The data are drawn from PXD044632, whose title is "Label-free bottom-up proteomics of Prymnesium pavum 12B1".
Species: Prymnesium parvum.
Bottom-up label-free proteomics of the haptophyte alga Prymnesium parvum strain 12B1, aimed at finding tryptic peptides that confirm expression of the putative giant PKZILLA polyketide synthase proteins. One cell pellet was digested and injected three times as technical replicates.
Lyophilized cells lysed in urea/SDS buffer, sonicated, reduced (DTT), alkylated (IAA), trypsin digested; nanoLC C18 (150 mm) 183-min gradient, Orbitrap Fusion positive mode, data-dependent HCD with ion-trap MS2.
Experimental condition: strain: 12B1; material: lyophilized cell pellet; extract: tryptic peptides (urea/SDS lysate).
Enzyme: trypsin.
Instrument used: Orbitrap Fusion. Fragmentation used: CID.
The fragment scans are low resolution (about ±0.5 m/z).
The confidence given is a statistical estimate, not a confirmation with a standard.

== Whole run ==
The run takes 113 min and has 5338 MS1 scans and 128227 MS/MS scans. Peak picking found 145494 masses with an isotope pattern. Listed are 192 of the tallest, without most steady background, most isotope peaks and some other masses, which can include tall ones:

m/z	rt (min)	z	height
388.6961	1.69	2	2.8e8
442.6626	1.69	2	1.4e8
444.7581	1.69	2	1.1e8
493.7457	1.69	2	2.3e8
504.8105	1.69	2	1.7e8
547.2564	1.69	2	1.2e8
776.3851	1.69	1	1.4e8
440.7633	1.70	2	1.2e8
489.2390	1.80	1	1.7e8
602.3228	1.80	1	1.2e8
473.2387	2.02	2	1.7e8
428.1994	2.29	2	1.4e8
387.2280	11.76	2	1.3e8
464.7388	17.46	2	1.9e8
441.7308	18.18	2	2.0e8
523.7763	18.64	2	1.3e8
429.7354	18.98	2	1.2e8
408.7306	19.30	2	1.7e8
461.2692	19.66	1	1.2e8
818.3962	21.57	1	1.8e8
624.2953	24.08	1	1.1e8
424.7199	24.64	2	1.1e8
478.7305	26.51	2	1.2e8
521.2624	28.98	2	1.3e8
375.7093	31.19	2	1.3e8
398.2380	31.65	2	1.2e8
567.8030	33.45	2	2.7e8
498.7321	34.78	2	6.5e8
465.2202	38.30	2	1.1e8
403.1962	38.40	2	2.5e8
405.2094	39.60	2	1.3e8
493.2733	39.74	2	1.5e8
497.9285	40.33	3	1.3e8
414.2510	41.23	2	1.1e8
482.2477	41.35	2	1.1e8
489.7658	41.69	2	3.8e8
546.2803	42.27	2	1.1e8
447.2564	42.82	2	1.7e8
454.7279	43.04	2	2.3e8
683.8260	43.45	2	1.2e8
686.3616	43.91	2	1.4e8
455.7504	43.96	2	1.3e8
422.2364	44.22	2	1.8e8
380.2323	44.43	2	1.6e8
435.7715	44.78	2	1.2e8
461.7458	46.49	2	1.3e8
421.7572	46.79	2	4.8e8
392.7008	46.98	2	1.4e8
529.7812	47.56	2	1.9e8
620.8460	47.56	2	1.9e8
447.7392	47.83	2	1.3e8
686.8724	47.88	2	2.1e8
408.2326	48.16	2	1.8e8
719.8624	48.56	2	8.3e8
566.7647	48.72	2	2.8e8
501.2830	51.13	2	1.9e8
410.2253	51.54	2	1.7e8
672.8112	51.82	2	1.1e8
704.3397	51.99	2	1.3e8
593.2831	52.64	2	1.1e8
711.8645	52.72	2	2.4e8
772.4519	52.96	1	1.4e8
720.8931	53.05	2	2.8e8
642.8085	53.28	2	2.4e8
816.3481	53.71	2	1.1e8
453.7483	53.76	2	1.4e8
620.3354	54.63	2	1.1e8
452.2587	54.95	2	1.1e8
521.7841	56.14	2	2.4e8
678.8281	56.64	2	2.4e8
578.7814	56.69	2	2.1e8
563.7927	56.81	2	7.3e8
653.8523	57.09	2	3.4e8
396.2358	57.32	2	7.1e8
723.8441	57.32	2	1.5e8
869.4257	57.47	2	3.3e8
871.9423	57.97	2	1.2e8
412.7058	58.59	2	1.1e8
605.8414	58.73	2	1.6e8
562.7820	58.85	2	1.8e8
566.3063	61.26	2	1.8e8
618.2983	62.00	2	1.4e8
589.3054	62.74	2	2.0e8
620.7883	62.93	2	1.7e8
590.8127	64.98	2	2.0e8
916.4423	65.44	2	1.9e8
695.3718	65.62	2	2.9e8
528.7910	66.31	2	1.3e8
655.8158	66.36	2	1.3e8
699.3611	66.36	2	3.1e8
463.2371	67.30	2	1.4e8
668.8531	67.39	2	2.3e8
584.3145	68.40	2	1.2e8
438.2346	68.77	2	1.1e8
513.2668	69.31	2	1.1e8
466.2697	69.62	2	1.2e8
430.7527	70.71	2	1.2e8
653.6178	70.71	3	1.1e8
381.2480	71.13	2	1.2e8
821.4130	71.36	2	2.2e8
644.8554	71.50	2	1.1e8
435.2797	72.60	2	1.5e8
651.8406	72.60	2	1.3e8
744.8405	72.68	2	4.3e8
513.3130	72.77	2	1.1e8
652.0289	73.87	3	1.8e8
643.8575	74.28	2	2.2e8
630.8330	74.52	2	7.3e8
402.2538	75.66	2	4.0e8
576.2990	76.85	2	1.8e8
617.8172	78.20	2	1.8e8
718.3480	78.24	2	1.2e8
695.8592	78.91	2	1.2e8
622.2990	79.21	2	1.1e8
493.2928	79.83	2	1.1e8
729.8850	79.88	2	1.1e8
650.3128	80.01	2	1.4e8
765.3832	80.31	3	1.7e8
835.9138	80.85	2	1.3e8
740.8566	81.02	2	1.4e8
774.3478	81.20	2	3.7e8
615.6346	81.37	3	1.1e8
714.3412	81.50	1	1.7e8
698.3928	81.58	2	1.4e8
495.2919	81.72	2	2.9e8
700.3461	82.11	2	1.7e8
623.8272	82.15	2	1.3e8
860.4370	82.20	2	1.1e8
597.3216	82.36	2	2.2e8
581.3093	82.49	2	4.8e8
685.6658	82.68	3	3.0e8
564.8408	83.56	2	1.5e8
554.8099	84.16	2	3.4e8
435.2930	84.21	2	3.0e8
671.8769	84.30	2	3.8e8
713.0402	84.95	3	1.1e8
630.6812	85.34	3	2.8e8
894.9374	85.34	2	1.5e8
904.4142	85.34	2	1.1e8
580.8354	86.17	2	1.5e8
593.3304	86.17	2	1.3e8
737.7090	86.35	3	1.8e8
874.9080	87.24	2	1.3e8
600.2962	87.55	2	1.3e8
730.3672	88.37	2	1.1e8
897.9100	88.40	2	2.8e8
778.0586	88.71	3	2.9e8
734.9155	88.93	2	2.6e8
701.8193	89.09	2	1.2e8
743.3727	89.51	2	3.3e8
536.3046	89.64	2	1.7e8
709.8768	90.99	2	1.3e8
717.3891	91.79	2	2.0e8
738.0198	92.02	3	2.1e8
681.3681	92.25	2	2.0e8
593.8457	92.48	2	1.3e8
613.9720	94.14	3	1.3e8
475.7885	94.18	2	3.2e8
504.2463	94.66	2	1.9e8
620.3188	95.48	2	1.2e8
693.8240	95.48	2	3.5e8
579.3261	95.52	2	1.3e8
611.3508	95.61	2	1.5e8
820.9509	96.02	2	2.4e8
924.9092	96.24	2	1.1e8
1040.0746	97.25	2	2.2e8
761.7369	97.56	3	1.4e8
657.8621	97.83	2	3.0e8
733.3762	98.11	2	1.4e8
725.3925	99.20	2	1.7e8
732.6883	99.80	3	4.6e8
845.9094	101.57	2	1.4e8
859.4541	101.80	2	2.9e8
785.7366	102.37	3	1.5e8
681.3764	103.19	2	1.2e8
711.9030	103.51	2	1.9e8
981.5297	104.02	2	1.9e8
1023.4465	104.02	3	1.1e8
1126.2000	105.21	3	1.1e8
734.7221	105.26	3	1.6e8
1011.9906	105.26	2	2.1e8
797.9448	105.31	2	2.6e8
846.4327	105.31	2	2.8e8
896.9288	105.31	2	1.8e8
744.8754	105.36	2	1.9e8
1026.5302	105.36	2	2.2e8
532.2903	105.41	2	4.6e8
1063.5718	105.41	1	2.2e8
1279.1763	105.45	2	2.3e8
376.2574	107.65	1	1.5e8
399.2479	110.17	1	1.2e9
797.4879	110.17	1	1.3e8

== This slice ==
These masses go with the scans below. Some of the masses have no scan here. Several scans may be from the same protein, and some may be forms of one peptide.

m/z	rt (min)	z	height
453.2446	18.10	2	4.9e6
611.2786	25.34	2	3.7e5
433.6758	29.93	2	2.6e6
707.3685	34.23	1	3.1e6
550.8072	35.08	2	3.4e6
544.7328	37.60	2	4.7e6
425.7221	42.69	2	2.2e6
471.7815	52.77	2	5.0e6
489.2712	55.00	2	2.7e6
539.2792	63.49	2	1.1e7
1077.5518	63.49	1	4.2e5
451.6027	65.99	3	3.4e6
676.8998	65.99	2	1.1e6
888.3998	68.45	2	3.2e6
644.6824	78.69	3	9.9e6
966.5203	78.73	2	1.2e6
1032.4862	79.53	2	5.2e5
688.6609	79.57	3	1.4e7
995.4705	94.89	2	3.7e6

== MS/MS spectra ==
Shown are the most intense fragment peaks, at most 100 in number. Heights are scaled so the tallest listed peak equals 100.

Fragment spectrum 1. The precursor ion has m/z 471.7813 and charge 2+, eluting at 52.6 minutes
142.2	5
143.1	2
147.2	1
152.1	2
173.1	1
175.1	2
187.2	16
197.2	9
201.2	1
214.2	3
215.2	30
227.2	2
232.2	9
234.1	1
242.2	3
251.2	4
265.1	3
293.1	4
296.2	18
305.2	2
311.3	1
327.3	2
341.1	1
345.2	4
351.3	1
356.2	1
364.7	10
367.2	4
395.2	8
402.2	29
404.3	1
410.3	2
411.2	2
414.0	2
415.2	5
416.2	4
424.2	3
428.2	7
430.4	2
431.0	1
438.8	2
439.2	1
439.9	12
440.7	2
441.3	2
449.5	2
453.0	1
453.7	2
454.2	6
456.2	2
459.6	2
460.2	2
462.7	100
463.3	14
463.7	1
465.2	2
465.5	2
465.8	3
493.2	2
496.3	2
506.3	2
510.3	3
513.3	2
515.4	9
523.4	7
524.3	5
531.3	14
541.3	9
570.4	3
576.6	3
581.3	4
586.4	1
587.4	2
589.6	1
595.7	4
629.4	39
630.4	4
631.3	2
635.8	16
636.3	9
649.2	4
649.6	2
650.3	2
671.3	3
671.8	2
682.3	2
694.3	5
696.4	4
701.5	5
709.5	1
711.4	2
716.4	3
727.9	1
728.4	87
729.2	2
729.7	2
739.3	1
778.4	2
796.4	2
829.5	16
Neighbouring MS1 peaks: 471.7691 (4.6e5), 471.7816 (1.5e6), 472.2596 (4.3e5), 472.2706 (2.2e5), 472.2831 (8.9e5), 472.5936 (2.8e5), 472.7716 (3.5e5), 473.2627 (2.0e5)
Top candidate: ITVNLPASK
Probability correct: 99%
Source protein: ENTH domain-containing protein (AB1Y20_006029, A0AB34J237)
Annotated peaks:
  462.7 parent-H2O++
  728.4 y7
  629.4 y6
  215.2 b2
  402.2 y4
  296.2 b3-H2O
  187.2 a2
  829.5 y8
  364.7 y7++
  515.4 y5
  197.2 b2-H2O
  541.3 b5
  523.4 b5-H2O
  428.2 b4
  630.4 y6 13C
  305.2 y3
  410.3 b4-H2O

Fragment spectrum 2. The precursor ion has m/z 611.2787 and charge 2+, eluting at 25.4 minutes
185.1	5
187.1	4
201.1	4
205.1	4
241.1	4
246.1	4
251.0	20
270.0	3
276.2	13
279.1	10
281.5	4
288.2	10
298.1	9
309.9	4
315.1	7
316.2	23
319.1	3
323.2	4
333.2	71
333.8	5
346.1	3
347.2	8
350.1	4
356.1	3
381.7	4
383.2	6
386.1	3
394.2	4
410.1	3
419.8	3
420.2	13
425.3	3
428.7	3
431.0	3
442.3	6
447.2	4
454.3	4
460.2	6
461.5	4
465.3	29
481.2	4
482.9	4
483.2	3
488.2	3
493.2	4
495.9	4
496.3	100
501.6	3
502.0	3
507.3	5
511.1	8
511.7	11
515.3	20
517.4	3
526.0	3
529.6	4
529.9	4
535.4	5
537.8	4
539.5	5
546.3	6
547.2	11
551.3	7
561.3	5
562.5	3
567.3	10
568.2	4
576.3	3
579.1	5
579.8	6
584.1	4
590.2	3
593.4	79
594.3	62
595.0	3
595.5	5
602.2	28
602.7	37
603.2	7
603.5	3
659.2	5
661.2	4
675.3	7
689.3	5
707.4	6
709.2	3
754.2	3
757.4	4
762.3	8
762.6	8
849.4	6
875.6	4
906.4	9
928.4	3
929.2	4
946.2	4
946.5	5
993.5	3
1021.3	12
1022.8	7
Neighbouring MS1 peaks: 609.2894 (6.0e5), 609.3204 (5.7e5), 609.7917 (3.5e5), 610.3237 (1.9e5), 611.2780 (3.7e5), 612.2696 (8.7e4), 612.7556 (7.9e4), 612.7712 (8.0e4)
Top candidate: SLDGSSC[Carbamidomethyl]PAATR
Probability correct: 99%
Source protein: Peptide-O-fucosyltransferase 1 (AB1Y20_018858, A0AB34JSI0)
Annotated peaks:
  602.7 parent-H2O++
  316.2 b3
  515.3 y5
  276.2 y2
  1021.3 y10
  547.2 b6
  288.2 a3
  298.1 b3-H2O
  906.4 y9
  511.1 y10++
  762.3 y7
  347.2 y3
  675.3 y6
  460.2 b5
  849.4 y8
  707.4 b7
  946.5 b10
  689.3 b7-H2O
  201.1 b2
  928.4 b10-H2O

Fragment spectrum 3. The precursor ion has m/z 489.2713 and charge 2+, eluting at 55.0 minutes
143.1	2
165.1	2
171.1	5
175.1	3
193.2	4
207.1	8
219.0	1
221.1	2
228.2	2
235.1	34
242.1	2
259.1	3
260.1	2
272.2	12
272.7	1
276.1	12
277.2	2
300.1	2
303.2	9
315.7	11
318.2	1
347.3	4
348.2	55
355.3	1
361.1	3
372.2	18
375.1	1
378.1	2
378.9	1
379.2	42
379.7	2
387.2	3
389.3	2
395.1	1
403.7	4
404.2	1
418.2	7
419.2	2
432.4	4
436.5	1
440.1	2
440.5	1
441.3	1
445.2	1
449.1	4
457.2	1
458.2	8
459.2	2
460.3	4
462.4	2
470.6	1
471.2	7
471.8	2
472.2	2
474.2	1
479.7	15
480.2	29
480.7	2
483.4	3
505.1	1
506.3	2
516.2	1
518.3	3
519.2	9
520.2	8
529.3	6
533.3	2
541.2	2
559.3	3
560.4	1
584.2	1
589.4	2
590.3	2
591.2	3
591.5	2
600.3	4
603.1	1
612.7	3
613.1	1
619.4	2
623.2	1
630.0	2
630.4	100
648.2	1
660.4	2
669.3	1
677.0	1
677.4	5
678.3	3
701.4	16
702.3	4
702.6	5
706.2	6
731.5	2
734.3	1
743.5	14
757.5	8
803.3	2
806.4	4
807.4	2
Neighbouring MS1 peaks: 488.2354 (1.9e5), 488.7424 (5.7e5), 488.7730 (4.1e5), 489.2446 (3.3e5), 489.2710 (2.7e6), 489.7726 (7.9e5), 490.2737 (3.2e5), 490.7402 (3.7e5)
Top candidate: GYPTVAITR
Probability correct: 90%
Source protein: Divinyl chlorophyllide a 8-vinyl-reductase, chloroplastic (AB1Y20_014194, A0AB34IFG6)
Annotated peaks:
  379.2 y7++
  480.2 parent-H2O++
  372.2 y3-NH3
  276.1 y2
  757.5 y7
  460.3 y4
  193.2 a2
  175.1 y1
  559.3 y5
  259.1 y2-NH3
  518.3 b5
  221.1 b2

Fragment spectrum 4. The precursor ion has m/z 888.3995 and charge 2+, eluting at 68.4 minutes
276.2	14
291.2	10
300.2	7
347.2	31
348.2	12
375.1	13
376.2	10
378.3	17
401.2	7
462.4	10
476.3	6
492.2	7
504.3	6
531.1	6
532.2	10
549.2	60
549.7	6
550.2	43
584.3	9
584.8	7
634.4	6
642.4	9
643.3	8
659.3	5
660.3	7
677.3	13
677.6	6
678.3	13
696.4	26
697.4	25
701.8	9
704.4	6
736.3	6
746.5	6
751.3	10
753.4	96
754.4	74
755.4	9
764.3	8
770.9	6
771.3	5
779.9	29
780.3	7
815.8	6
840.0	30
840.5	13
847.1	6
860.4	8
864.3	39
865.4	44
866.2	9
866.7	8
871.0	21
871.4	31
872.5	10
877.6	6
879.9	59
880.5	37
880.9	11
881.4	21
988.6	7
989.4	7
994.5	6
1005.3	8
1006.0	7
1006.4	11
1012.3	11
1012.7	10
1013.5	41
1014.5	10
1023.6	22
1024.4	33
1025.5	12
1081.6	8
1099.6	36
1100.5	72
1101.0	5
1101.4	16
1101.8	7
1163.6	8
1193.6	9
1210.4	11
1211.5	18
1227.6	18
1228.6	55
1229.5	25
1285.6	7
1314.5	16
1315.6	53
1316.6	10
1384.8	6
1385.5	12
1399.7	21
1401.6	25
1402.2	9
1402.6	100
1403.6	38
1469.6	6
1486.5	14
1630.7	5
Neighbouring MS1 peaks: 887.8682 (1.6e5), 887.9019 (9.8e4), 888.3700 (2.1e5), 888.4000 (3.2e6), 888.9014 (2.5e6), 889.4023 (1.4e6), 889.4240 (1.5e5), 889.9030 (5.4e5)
Top candidate: FAGVSSQSMQGFGNSGSK
Probability correct: 99%
Source protein: ENTH domain-containing protein (AB1Y20_006029, A0AB34J237)
Annotated peaks:
  753.4 y8
  549.2 y6 or b6
  1099.6 y11
  347.2 a4
  696.4 y7
  1401.6 y14
  1023.6 b10
  1227.6 y12 or b12
  378.3 y4
  1314.5 y13
  276.2 b3
  677.3 b7
  375.1 b4
  1012.3 y10
  1006.4 b10-NH3
  291.2 y3
  462.4 b5
  532.2 y6-NH3 or b6-NH3
  1081.6 y11-H2O
  1005.3 b10-H2O
  764.3 b8
  492.2 y5
  660.3 b7-NH3
  746.5 b8-H2O
  877.6 b9-H2O
  994.5 y10-H2O
  659.3 b7-H2O

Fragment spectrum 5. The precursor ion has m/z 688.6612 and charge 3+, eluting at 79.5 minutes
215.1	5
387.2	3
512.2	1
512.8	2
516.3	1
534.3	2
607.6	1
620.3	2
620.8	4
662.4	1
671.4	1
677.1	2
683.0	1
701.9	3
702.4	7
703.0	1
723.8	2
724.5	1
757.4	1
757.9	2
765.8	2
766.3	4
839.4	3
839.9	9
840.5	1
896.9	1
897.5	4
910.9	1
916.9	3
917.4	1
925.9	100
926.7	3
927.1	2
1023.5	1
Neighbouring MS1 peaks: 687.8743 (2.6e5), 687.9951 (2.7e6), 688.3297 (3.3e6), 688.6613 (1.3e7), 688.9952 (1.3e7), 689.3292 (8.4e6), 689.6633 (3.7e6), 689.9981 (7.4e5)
Top candidate: TLGDFQYTDGGVDHGINVR
Probability correct: 99%
Source protein: ENTH domain-containing protein (AB1Y20_006029, A0AB34J237)
Annotated peaks:
  925.9 y17++
  215.1 b2
  766.3 y14++
  620.8 y12++
  701.9 y13++
  387.2 b4
  534.3 b5
  662.4 b6

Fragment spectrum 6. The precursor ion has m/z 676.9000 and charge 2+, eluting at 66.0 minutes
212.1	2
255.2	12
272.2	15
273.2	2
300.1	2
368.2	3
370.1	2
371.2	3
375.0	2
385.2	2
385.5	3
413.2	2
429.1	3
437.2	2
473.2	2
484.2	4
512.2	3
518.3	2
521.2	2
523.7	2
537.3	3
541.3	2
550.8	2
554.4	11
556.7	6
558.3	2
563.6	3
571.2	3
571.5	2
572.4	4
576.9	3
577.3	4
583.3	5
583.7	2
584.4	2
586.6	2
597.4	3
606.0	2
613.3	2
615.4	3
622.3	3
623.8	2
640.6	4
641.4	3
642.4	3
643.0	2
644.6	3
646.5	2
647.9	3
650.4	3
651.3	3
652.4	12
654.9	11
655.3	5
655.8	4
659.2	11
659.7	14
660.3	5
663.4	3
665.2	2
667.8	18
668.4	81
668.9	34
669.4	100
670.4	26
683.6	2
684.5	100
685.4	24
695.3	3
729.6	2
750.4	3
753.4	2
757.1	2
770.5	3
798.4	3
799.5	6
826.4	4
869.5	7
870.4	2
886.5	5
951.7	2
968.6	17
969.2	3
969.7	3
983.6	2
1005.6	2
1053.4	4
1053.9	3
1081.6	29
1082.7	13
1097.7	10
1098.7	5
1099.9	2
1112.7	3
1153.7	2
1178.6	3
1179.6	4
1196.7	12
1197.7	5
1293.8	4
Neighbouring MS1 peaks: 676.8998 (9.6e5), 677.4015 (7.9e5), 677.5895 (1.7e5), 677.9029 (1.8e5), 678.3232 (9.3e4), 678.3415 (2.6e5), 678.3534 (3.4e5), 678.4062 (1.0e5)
Top candidate: RVNALDTVVIPR
Probability correct: 99%
Source protein: V-type proton ATPase subunit D (AB1Y20_008742, A0AB34IR72)
Annotated peaks:
  669.4 b6
  684.5 y6
  668.4 parent-H2O++
  1081.6 b10
  670.4 b6 13C
  685.4 y6 13C
  968.6 b9
  272.2 y2
  1082.7 b10 13C
  1196.7 y11
  652.4 b6-NH3
  255.2 y2-NH3
  554.4 b5
  1097.7 y10
  869.5 b8
  799.5 y7
  1197.7 y11 13C
  1098.7 y10 13C
  583.3 y5
  770.5 b7
  537.3 b5-NH3
  983.6 y9
  870.4 b8 13C
  385.2 y3
  753.4 b7-NH3
  413.2 a4

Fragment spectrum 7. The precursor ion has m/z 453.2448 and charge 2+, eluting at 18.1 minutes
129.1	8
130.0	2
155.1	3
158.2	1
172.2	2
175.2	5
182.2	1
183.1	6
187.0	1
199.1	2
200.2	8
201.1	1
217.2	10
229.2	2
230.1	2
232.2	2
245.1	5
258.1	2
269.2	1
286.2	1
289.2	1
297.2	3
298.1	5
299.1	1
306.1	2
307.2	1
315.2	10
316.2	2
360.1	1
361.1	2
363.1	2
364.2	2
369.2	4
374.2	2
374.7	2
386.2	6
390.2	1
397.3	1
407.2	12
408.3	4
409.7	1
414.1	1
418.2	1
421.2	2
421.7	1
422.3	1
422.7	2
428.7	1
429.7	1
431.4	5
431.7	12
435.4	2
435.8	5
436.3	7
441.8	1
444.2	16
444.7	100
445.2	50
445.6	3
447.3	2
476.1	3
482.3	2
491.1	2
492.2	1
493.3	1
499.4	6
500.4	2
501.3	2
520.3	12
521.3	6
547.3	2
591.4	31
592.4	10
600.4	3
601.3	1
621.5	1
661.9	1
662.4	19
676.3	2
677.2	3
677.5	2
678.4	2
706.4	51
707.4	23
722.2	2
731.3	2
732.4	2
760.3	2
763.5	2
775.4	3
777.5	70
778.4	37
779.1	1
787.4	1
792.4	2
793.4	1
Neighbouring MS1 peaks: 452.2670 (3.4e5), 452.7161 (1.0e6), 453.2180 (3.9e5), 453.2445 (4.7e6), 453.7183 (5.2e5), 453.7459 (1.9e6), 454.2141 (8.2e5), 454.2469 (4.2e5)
Top candidate: KADALTMR
Probability correct: 99%
Source protein: V-type proton ATPase subunit D (AB1Y20_008742, A0AB34IR72)
Annotated peaks:
  444.7 parent-H2O++
  777.5 y7
  706.4 y6
  445.2 parent-NH3++
  778.4 y7 13C
  591.4 y5
  707.4 y6 13C
  520.3 y4
  407.2 y3
  315.2 b3
  592.4 y5 13C
  200.2 b2
  499.4 b5
  183.1 b2-NH3
  386.2 b4
  175.2 y1
  298.1 b3-NH3
  369.2 b4-NH3
  408.3 y3 13C
  600.4 b6
  297.2 b3-H2O
  172.2 a2
  306.1 y2
  500.4 b5 13C
  601.3 b6 13C

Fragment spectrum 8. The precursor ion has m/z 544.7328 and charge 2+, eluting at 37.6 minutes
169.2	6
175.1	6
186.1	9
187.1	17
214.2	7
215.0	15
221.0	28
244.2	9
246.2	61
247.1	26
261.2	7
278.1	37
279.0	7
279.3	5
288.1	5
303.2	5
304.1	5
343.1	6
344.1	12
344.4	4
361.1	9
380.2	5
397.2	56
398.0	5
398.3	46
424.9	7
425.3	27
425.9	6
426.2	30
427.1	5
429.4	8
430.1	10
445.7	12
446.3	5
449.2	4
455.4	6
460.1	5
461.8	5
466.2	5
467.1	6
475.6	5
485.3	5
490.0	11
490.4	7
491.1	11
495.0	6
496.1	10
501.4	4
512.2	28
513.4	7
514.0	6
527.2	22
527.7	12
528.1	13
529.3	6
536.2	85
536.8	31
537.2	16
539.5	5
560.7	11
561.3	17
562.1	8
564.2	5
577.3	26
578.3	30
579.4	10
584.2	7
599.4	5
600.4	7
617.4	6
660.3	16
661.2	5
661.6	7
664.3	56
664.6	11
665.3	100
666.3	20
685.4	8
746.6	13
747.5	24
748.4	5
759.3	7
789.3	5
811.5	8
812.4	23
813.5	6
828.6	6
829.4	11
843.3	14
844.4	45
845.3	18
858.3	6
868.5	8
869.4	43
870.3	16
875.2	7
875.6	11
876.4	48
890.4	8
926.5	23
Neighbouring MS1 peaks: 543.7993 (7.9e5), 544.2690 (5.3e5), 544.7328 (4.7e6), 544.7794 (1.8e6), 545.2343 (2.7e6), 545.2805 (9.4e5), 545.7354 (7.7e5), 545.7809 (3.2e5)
Top candidate: YGGFSSEDAR
Probability correct: 99%
Source protein: ENTH domain-containing protein (AB1Y20_006029, A0AB34J237)
Annotated peaks:
  246.2 y2
  664.3 y6
  397.2 a4 or y7-H2O++
  278.1 b3
  221.0 b2
  512.2 b5
  425.3 b4
  577.3 y5
  843.3 b8
  361.1 y3
  513.4 b5 13C
  175.1 y1
  599.4 b6

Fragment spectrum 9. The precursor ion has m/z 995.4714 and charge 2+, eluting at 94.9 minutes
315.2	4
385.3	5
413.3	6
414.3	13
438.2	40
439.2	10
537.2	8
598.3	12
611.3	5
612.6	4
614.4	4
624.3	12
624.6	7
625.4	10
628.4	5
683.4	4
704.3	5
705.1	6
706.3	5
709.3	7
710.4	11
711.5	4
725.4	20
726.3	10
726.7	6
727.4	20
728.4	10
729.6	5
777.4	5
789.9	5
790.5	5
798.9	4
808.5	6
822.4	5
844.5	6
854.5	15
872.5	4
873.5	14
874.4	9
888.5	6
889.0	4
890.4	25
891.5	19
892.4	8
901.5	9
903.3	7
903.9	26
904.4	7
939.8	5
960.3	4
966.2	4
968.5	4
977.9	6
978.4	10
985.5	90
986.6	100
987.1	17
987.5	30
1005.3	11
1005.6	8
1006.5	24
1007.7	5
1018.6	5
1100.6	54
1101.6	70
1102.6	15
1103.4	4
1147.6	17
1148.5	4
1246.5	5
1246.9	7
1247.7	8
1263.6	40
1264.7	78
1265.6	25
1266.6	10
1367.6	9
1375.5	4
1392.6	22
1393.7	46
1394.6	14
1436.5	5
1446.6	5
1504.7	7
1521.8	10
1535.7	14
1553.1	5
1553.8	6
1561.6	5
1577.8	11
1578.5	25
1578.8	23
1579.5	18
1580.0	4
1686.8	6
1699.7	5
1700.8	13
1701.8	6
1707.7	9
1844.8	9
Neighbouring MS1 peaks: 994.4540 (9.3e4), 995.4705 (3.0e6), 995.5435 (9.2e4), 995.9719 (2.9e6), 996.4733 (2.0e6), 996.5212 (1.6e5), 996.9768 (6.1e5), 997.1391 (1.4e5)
Top candidate: IAVEGQEYDPYTSVFGSK
Probability correct: 99%
Source protein: Divinyl chlorophyllide a 8-vinyl-reductase, chloroplastic (AB1Y20_014194, A0AB34IFG6)
Annotated peaks:
  986.6 parent-H2O++
  985.5 y9
  1100.6 y10
  1263.6 y11
  438.2 y4
  890.4 b8
  1392.6 y12
  725.4 y7
  727.4 b7
  1102.6 b10
  1535.7 b14-NH3
  873.5 b8-NH3
  598.3 b6
  624.3 y6
  710.4 b7-NH3
  1577.8 y14
  728.4 b7 13C
  726.3 y7 13C
  439.2 y4 13C
  874.4 b8-NH3 13C
  537.2 y5
  1005.6 b9
  1247.7 b11-H2O
  709.3 b7-H2O
  413.3 b4
  888.5 y8
  1699.7 b15
  385.3 a4
  968.5 y9-NH3
  872.5 b8-H2O
  711.5 b7-NH3 13C

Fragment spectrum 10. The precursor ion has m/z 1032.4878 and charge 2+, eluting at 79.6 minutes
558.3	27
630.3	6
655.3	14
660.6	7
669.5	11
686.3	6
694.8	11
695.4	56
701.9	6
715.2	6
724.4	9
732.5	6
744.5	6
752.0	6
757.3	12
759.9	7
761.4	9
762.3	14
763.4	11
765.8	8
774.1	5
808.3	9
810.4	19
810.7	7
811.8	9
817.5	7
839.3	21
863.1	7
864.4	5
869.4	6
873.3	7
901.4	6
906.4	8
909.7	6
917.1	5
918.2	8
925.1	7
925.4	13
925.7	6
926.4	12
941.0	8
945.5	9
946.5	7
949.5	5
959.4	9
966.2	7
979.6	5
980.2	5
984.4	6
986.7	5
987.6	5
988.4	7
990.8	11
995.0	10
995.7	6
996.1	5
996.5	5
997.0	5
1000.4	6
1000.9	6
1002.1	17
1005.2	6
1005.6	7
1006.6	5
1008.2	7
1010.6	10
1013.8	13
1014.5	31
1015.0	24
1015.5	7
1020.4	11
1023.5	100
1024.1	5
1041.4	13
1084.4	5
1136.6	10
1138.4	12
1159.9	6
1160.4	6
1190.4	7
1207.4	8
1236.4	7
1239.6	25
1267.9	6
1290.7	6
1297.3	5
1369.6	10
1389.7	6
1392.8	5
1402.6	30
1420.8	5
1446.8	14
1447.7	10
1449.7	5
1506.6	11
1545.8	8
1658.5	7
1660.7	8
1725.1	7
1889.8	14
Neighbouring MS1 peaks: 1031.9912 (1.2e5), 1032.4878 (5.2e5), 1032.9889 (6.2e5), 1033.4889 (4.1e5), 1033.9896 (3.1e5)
Top candidate: TLGDFQYTDGGVDHGINVR
Probability correct: 99%
Source protein: ENTH domain-containing protein (AB1Y20_006029, A0AB34J237)
Annotated peaks:
  695.4 y6
  1402.6 y13
  558.3 y5
  1239.6 y12
  839.3 y15++ or b16++
  810.4 y7
  1889.8 b18
  925.4 y17++
  1041.4 b9
  926.4 b8
  1138.4 b11-NH3 or y11
  1506.6 b14
  1369.6 b13
  808.3 b7-NH3
  945.5 b18++
  765.8 y14++
  1660.7 y15-NH3
  701.9 y13++
  949.5 y9-NH3

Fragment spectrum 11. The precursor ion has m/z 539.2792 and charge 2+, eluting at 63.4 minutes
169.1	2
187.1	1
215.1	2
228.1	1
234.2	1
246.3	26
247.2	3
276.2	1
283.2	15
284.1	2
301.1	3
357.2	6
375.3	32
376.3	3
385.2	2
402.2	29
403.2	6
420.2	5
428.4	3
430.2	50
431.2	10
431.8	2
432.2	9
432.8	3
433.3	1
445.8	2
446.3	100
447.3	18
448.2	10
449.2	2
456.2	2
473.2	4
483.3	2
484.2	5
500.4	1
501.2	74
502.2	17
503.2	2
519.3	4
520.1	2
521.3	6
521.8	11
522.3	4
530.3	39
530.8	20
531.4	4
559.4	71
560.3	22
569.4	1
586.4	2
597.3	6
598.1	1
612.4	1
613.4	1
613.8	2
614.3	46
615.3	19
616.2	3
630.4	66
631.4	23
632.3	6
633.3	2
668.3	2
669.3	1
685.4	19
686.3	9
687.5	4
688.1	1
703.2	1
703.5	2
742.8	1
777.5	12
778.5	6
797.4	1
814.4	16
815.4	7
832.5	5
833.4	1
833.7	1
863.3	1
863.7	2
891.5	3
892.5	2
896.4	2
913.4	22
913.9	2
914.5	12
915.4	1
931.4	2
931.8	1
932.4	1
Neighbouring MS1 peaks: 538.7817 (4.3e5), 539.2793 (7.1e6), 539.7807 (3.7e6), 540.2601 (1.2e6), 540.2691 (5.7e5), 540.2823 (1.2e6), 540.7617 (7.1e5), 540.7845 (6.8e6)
Top candidate: EGNFALAEVK
Probability correct: 99%
Source protein: V-type proton ATPase subunit D (AB1Y20_008742, A0AB34IR72)
Annotated peaks:
  446.3 y4
  501.2 b5-H2O
  559.4 y5
  630.4 y6
  430.2 b4-H2O
  614.3 b6-H2O
  530.3 parent-H2O++
  375.3 y3
  246.3 y2
  631.4 y6 13C
  560.3 y5 13C
  913.4 b9-H2O
  685.4 b7-H2O
  447.3 y4 13C
  814.4 b8-H2O
  283.2 b3-H2O
  777.5 y7
  448.2 b4
  778.5 y7 13C
  357.2 y3-H2O
  832.5 b8
  420.2 a4
  519.3 b5
  301.1 b3
  376.3 y3 13C
  428.4 y4-H2O
  891.5 y8
  169.1 b2-H2O
  520.1 b5 13C
  892.5 y8 13C
  449.2 b4 13C
  833.4 b8 13C

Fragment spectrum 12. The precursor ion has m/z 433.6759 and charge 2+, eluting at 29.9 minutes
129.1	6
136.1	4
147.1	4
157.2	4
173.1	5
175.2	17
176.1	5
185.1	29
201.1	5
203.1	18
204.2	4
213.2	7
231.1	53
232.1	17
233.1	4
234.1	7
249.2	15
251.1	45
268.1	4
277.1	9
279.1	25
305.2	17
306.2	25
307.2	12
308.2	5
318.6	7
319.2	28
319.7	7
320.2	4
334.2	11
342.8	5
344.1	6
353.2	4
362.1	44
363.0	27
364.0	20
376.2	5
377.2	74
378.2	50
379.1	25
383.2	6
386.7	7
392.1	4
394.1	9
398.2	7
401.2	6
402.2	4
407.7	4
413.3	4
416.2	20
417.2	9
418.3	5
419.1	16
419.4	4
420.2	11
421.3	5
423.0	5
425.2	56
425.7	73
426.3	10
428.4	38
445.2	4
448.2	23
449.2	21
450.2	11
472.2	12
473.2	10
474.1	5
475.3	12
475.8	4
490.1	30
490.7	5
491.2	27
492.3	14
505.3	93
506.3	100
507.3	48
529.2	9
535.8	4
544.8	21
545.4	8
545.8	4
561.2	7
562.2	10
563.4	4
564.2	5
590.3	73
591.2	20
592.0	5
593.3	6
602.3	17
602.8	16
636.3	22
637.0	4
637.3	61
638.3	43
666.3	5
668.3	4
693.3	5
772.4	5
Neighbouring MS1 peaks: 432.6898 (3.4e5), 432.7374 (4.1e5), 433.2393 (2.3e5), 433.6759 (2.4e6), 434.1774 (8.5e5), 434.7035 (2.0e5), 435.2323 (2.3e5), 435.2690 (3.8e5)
Top candidate: DDMGAAMR
Probability correct: 99%
Source protein: V-type proton ATPase subunit D (AB1Y20_008742, A0AB34IR72)
Annotated peaks:
  505.3 y5
  377.2 y3
  231.1 b2
  362.1 b3
  490.1 b5
  306.2 y2
  448.2 y4
  636.3 y6
  203.1 a2
  175.2 y1
  419.1 b4
  472.2 b5-H2O
  561.2 b6
  344.1 b3-H2O

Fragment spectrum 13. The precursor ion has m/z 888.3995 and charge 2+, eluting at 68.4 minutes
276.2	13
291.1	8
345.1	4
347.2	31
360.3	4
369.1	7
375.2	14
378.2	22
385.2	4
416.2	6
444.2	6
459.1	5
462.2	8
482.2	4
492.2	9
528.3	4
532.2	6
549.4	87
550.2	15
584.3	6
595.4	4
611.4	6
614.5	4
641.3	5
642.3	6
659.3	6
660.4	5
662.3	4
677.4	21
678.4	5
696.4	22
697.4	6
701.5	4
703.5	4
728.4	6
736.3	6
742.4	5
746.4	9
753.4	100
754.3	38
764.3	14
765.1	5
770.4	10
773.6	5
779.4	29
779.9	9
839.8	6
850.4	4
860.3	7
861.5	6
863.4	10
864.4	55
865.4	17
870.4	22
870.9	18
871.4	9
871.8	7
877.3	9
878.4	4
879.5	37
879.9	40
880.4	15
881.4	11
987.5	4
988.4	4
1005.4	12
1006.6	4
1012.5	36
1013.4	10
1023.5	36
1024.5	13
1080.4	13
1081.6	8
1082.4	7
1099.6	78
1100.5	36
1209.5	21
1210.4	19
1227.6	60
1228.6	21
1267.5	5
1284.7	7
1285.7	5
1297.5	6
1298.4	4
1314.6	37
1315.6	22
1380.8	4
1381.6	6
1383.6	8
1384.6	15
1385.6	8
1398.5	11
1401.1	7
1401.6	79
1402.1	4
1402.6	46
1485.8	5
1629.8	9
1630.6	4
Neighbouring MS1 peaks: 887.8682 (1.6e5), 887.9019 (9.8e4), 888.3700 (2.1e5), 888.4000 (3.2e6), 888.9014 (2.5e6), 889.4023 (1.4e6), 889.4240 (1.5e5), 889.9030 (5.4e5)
Same precursor as scan 4 and at about the same time. Recurring here: scan 4's y4, y5, y7, y8, y10, y11, y13 and y14.
Top candidate: FAGVSSQSMQGFGNSGSK
Probability correct: 99%
Source protein: ENTH domain-containing protein (AB1Y20_006029, A0AB34J237)
Annotated peaks:
  753.4 y8
  549.4 y6 or b6
  1401.6 y14
  1099.6 y11
  1227.6 y12
  864.4 y9-NH3
  754.3 y8 13C
  879.5 parent-H2O++
  1314.6 y13
  1023.5 b10
  1100.5 y11 13C
  1012.5 y10
  347.2 a4
  779.4 y16++
  378.2 y4
  1315.6 y13 13C
  696.4 y7
  1209.5 b12-H2O or y12-H2O
  1228.6 y12 13C
  677.4 b7
  865.4 y9-NH3 13C
  1384.6 y14-NH3
  375.2 b4
  764.3 b8
  276.2 b3
  1024.5 b10 13C
  1080.4 b11
  881.4 y9
  1398.5 b14
  1013.4 y10 13C
  863.4 y9-H2O
  770.4 y16-H2O++
  492.2 y5
  746.4 b8-H2O
  1629.8 b17
  1385.6 y14-NH3 13C
  1383.6 y14-H2O
  291.1 y3
  462.2 b5
  1284.7 b13
  1381.6 b14-NH3
  697.4 y7 13C
  444.2 b5-H2O
  1285.7 b13 13C
  1485.8 b15
  765.1 b8 13C
  1630.6 b17 13C
  360.3 y4-H2O
  1380.8 b14-H2O
  701.5 y14++

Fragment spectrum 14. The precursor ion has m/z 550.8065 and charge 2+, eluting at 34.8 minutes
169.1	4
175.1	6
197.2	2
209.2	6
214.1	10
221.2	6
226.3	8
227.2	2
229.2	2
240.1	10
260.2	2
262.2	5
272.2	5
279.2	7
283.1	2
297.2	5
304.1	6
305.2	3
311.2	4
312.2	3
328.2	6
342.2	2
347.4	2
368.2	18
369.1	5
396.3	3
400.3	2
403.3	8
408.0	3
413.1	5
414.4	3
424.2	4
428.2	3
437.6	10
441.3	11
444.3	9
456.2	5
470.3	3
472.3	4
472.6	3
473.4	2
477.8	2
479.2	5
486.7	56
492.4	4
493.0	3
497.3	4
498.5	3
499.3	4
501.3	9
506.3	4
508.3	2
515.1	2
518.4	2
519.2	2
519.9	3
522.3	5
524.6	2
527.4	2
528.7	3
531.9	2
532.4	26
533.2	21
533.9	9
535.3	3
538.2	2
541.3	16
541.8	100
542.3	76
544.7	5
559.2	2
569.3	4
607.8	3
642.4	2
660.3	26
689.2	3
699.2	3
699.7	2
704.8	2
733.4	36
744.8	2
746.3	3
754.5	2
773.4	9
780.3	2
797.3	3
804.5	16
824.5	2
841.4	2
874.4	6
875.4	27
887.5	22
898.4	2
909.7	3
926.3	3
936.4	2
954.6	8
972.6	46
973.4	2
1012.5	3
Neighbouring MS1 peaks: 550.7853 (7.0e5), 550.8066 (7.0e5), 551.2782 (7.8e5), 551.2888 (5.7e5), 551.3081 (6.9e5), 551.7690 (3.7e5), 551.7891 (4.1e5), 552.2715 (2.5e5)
Top candidate: KPAAPSMASLK
Probability correct: 95%
Source protein: ENTH domain-containing protein (AB1Y20_006029, A0AB34J237)
Annotated peaks:
  541.8 parent-H2O++
  486.7 y10++
  972.6 y10
  733.4 y7
  875.4 y9
  532.4 y5-NH3
  368.2 b4
  804.5 y8
  226.3 b2
  279.2 b3-H2O
  209.2 b2-NH3
  297.2 b3
  369.1 b4 13C
  841.4 b9
  754.5 b8
  260.2 y2
  824.5 b9-NH3
  347.4 y3
  973.4 y10 13C
  400.3 y4-H2O

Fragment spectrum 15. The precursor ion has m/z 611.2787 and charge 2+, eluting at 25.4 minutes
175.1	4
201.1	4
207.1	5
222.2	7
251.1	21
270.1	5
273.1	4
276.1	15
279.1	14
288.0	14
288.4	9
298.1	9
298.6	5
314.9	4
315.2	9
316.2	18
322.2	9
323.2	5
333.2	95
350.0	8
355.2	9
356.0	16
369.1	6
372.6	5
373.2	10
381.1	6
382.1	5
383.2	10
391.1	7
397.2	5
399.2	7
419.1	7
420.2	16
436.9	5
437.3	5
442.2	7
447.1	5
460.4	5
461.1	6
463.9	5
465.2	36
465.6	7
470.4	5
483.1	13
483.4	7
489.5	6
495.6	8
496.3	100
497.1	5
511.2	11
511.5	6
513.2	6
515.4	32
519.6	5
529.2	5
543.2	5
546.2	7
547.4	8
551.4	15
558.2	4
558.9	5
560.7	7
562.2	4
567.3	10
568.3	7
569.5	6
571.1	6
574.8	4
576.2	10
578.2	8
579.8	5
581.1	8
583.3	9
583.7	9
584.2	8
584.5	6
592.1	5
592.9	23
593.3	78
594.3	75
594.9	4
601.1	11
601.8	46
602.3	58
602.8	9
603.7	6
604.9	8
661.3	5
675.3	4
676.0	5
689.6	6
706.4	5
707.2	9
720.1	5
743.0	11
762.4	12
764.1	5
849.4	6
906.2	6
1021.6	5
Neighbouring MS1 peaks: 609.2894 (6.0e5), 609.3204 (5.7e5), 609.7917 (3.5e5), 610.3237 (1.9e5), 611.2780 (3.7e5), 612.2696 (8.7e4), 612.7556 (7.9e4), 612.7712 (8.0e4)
The same precursor as scan 2 and at about the same time. Recurring here: that scan's b6, b7, y2, y5, y6, y7, y8 and y10++.
Top candidate: SLDGSSC[Carbamidomethyl]PAATR
Probability correct: 99%
Source protein: Peptide-O-fucosyltransferase 1 (AB1Y20_018858, A0AB34JSI0)
Annotated peaks:
  602.3 parent-H2O++
  515.4 y5
  316.2 b3
  276.1 y2
  288.0 a3
  762.4 y7
  511.2 y10++
  373.2 b4
  707.2 b7
  355.2 b4-H2O
  298.1 b3-H2O
  547.4 b6
  442.2 b5-H2O
  849.4 y8
  529.2 b6-H2O
  201.1 b2
  675.3 y6
  175.1 y1

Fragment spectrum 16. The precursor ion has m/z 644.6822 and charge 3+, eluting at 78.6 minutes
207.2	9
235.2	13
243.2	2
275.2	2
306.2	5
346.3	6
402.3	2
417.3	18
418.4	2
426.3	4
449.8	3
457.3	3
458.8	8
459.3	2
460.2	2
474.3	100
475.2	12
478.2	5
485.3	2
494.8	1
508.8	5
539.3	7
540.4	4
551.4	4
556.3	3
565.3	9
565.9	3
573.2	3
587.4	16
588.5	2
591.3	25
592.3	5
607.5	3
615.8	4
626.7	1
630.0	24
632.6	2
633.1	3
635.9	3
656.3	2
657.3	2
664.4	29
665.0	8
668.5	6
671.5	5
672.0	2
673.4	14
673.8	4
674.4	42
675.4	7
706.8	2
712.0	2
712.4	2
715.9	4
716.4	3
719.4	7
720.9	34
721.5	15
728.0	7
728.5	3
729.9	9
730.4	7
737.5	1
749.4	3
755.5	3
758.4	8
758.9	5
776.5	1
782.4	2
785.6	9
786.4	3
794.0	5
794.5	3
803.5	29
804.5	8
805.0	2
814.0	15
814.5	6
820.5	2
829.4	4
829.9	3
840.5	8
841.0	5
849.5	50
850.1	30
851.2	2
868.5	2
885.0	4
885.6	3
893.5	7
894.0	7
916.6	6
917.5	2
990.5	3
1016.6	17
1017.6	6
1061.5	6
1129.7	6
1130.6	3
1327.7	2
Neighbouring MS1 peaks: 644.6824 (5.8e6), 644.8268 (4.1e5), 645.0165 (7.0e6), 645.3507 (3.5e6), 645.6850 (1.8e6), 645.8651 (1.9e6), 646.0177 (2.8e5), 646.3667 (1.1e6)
Top candidate: YAAGDIKPTVIESIGAAQK
Probability correct: 99%
Source protein: V-type proton ATPase subunit D (AB1Y20_008742, A0AB34IR72)
Annotated peaks:
  474.3 y5
  849.5 y17++
  674.4 y7
  720.9 b14-H2O++
  664.4 b13-H2O++
  803.5 y8
  591.3 b6
  630.0 b12++
  417.3 y4
  1016.6 b10
  587.4 y6
  814.0 y16++
  673.4 b13++
  235.2 b2
  475.2 y5 13C
  565.3 b11++
  207.2 a2
  729.9 b14++
  804.5 y8 13C
  458.8 y9++
  758.4 b15++
  728.0 y14++
  719.4 b7
  893.5 b18++
  675.4 y7 13C
  1017.6 b10 13C
  346.3 y3
  916.6 y9
  1129.7 b11
  671.5 y13++
  306.2 b3
  478.2 b5
  794.0 b16++
  592.3 b6 13C
  829.4 b17++
  457.3 y5-NH3
  1130.6 b11 13C
  607.5 y12++
  402.3 y8++
  588.5 y6 13C
  418.4 y4 13C
  275.2 y2

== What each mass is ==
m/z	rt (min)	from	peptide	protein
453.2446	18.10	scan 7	KADALTMR	V-type proton ATPase subunit D (A0AB34IR72)
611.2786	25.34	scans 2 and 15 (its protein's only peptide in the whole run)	SLDGSSC[Carbamidomethyl]PAATR	Peptide-O-fucosyltransferase 1 (A0AB34JSI0) (rests on one peptide)
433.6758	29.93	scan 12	DDMGAAMR	V-type proton ATPase subunit D (A0AB34IR72)
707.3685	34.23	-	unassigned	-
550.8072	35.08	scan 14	KPAAPSMASLK	ENTH domain-containing protein (A0AB34J237)
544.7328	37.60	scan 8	YGGFSSEDAR	ENTH domain-containing protein (A0AB34J237)
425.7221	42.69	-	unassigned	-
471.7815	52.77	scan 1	ITVNLPASK	ENTH domain-containing protein (A0AB34J237)
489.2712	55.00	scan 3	GYPTVAITR	Divinyl chlorophyllide a 8-vinyl-reductase, chloroplastic (A0AB34IFG6)
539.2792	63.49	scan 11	EGNFALAEVK	V-type proton ATPase subunit D (A0AB34IR72)
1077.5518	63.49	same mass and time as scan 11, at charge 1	EGNFALAEVK	V-type proton ATPase subunit D (A0AB34IR72)
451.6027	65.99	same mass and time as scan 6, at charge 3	RVNALDTVVIPR	V-type proton ATPase subunit D (A0AB34IR72)
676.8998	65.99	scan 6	RVNALDTVVIPR	V-type proton ATPase subunit D (A0AB34IR72)
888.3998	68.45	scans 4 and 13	FAGVSSQSMQGFGNSGSK	ENTH domain-containing protein (A0AB34J237)
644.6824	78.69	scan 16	YAAGDIKPTVIESIGAAQK	V-type proton ATPase subunit D (A0AB34IR72)
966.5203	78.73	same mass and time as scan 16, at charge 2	YAAGDIKPTVIESIGAAQK	V-type proton ATPase subunit D (A0AB34IR72)
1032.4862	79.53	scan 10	TLGDFQYTDGGVDHGINVR	ENTH domain-containing protein (A0AB34J237)
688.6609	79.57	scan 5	TLGDFQYTDGGVDHGINVR	ENTH domain-containing protein (A0AB34J237)
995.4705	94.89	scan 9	IAVEGQEYDPYTSVFGSK	Divinyl chlorophyllide a 8-vinyl-reductase, chloroplastic (A0AB34IFG6)

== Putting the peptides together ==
- Scans 1, 4, 5, 8, 10, 13 and 14: 5 peptides of ENTH domain-containing protein (AB1Y20_006029, A0AB34J237). These scans cover residues 158-176, 206-233, 273-281 and 470-480 of its 623 residues.
- Scans 3 and 9: 2 peptides of Divinyl chlorophyllide a 8-vinyl-reductase, chloroplastic (AB1Y20_014194, A0AB34IFG6). These scans cover residues 72-80 and 354-371 of its 379 residues.
- Scans 6, 7, 11, 12 and 16: 5 peptides of V-type proton ATPase subunit D (AB1Y20_008742, A0AB34IR72). These scans cover residues 37-44, 57-93 and 169-180 of its 251 residues.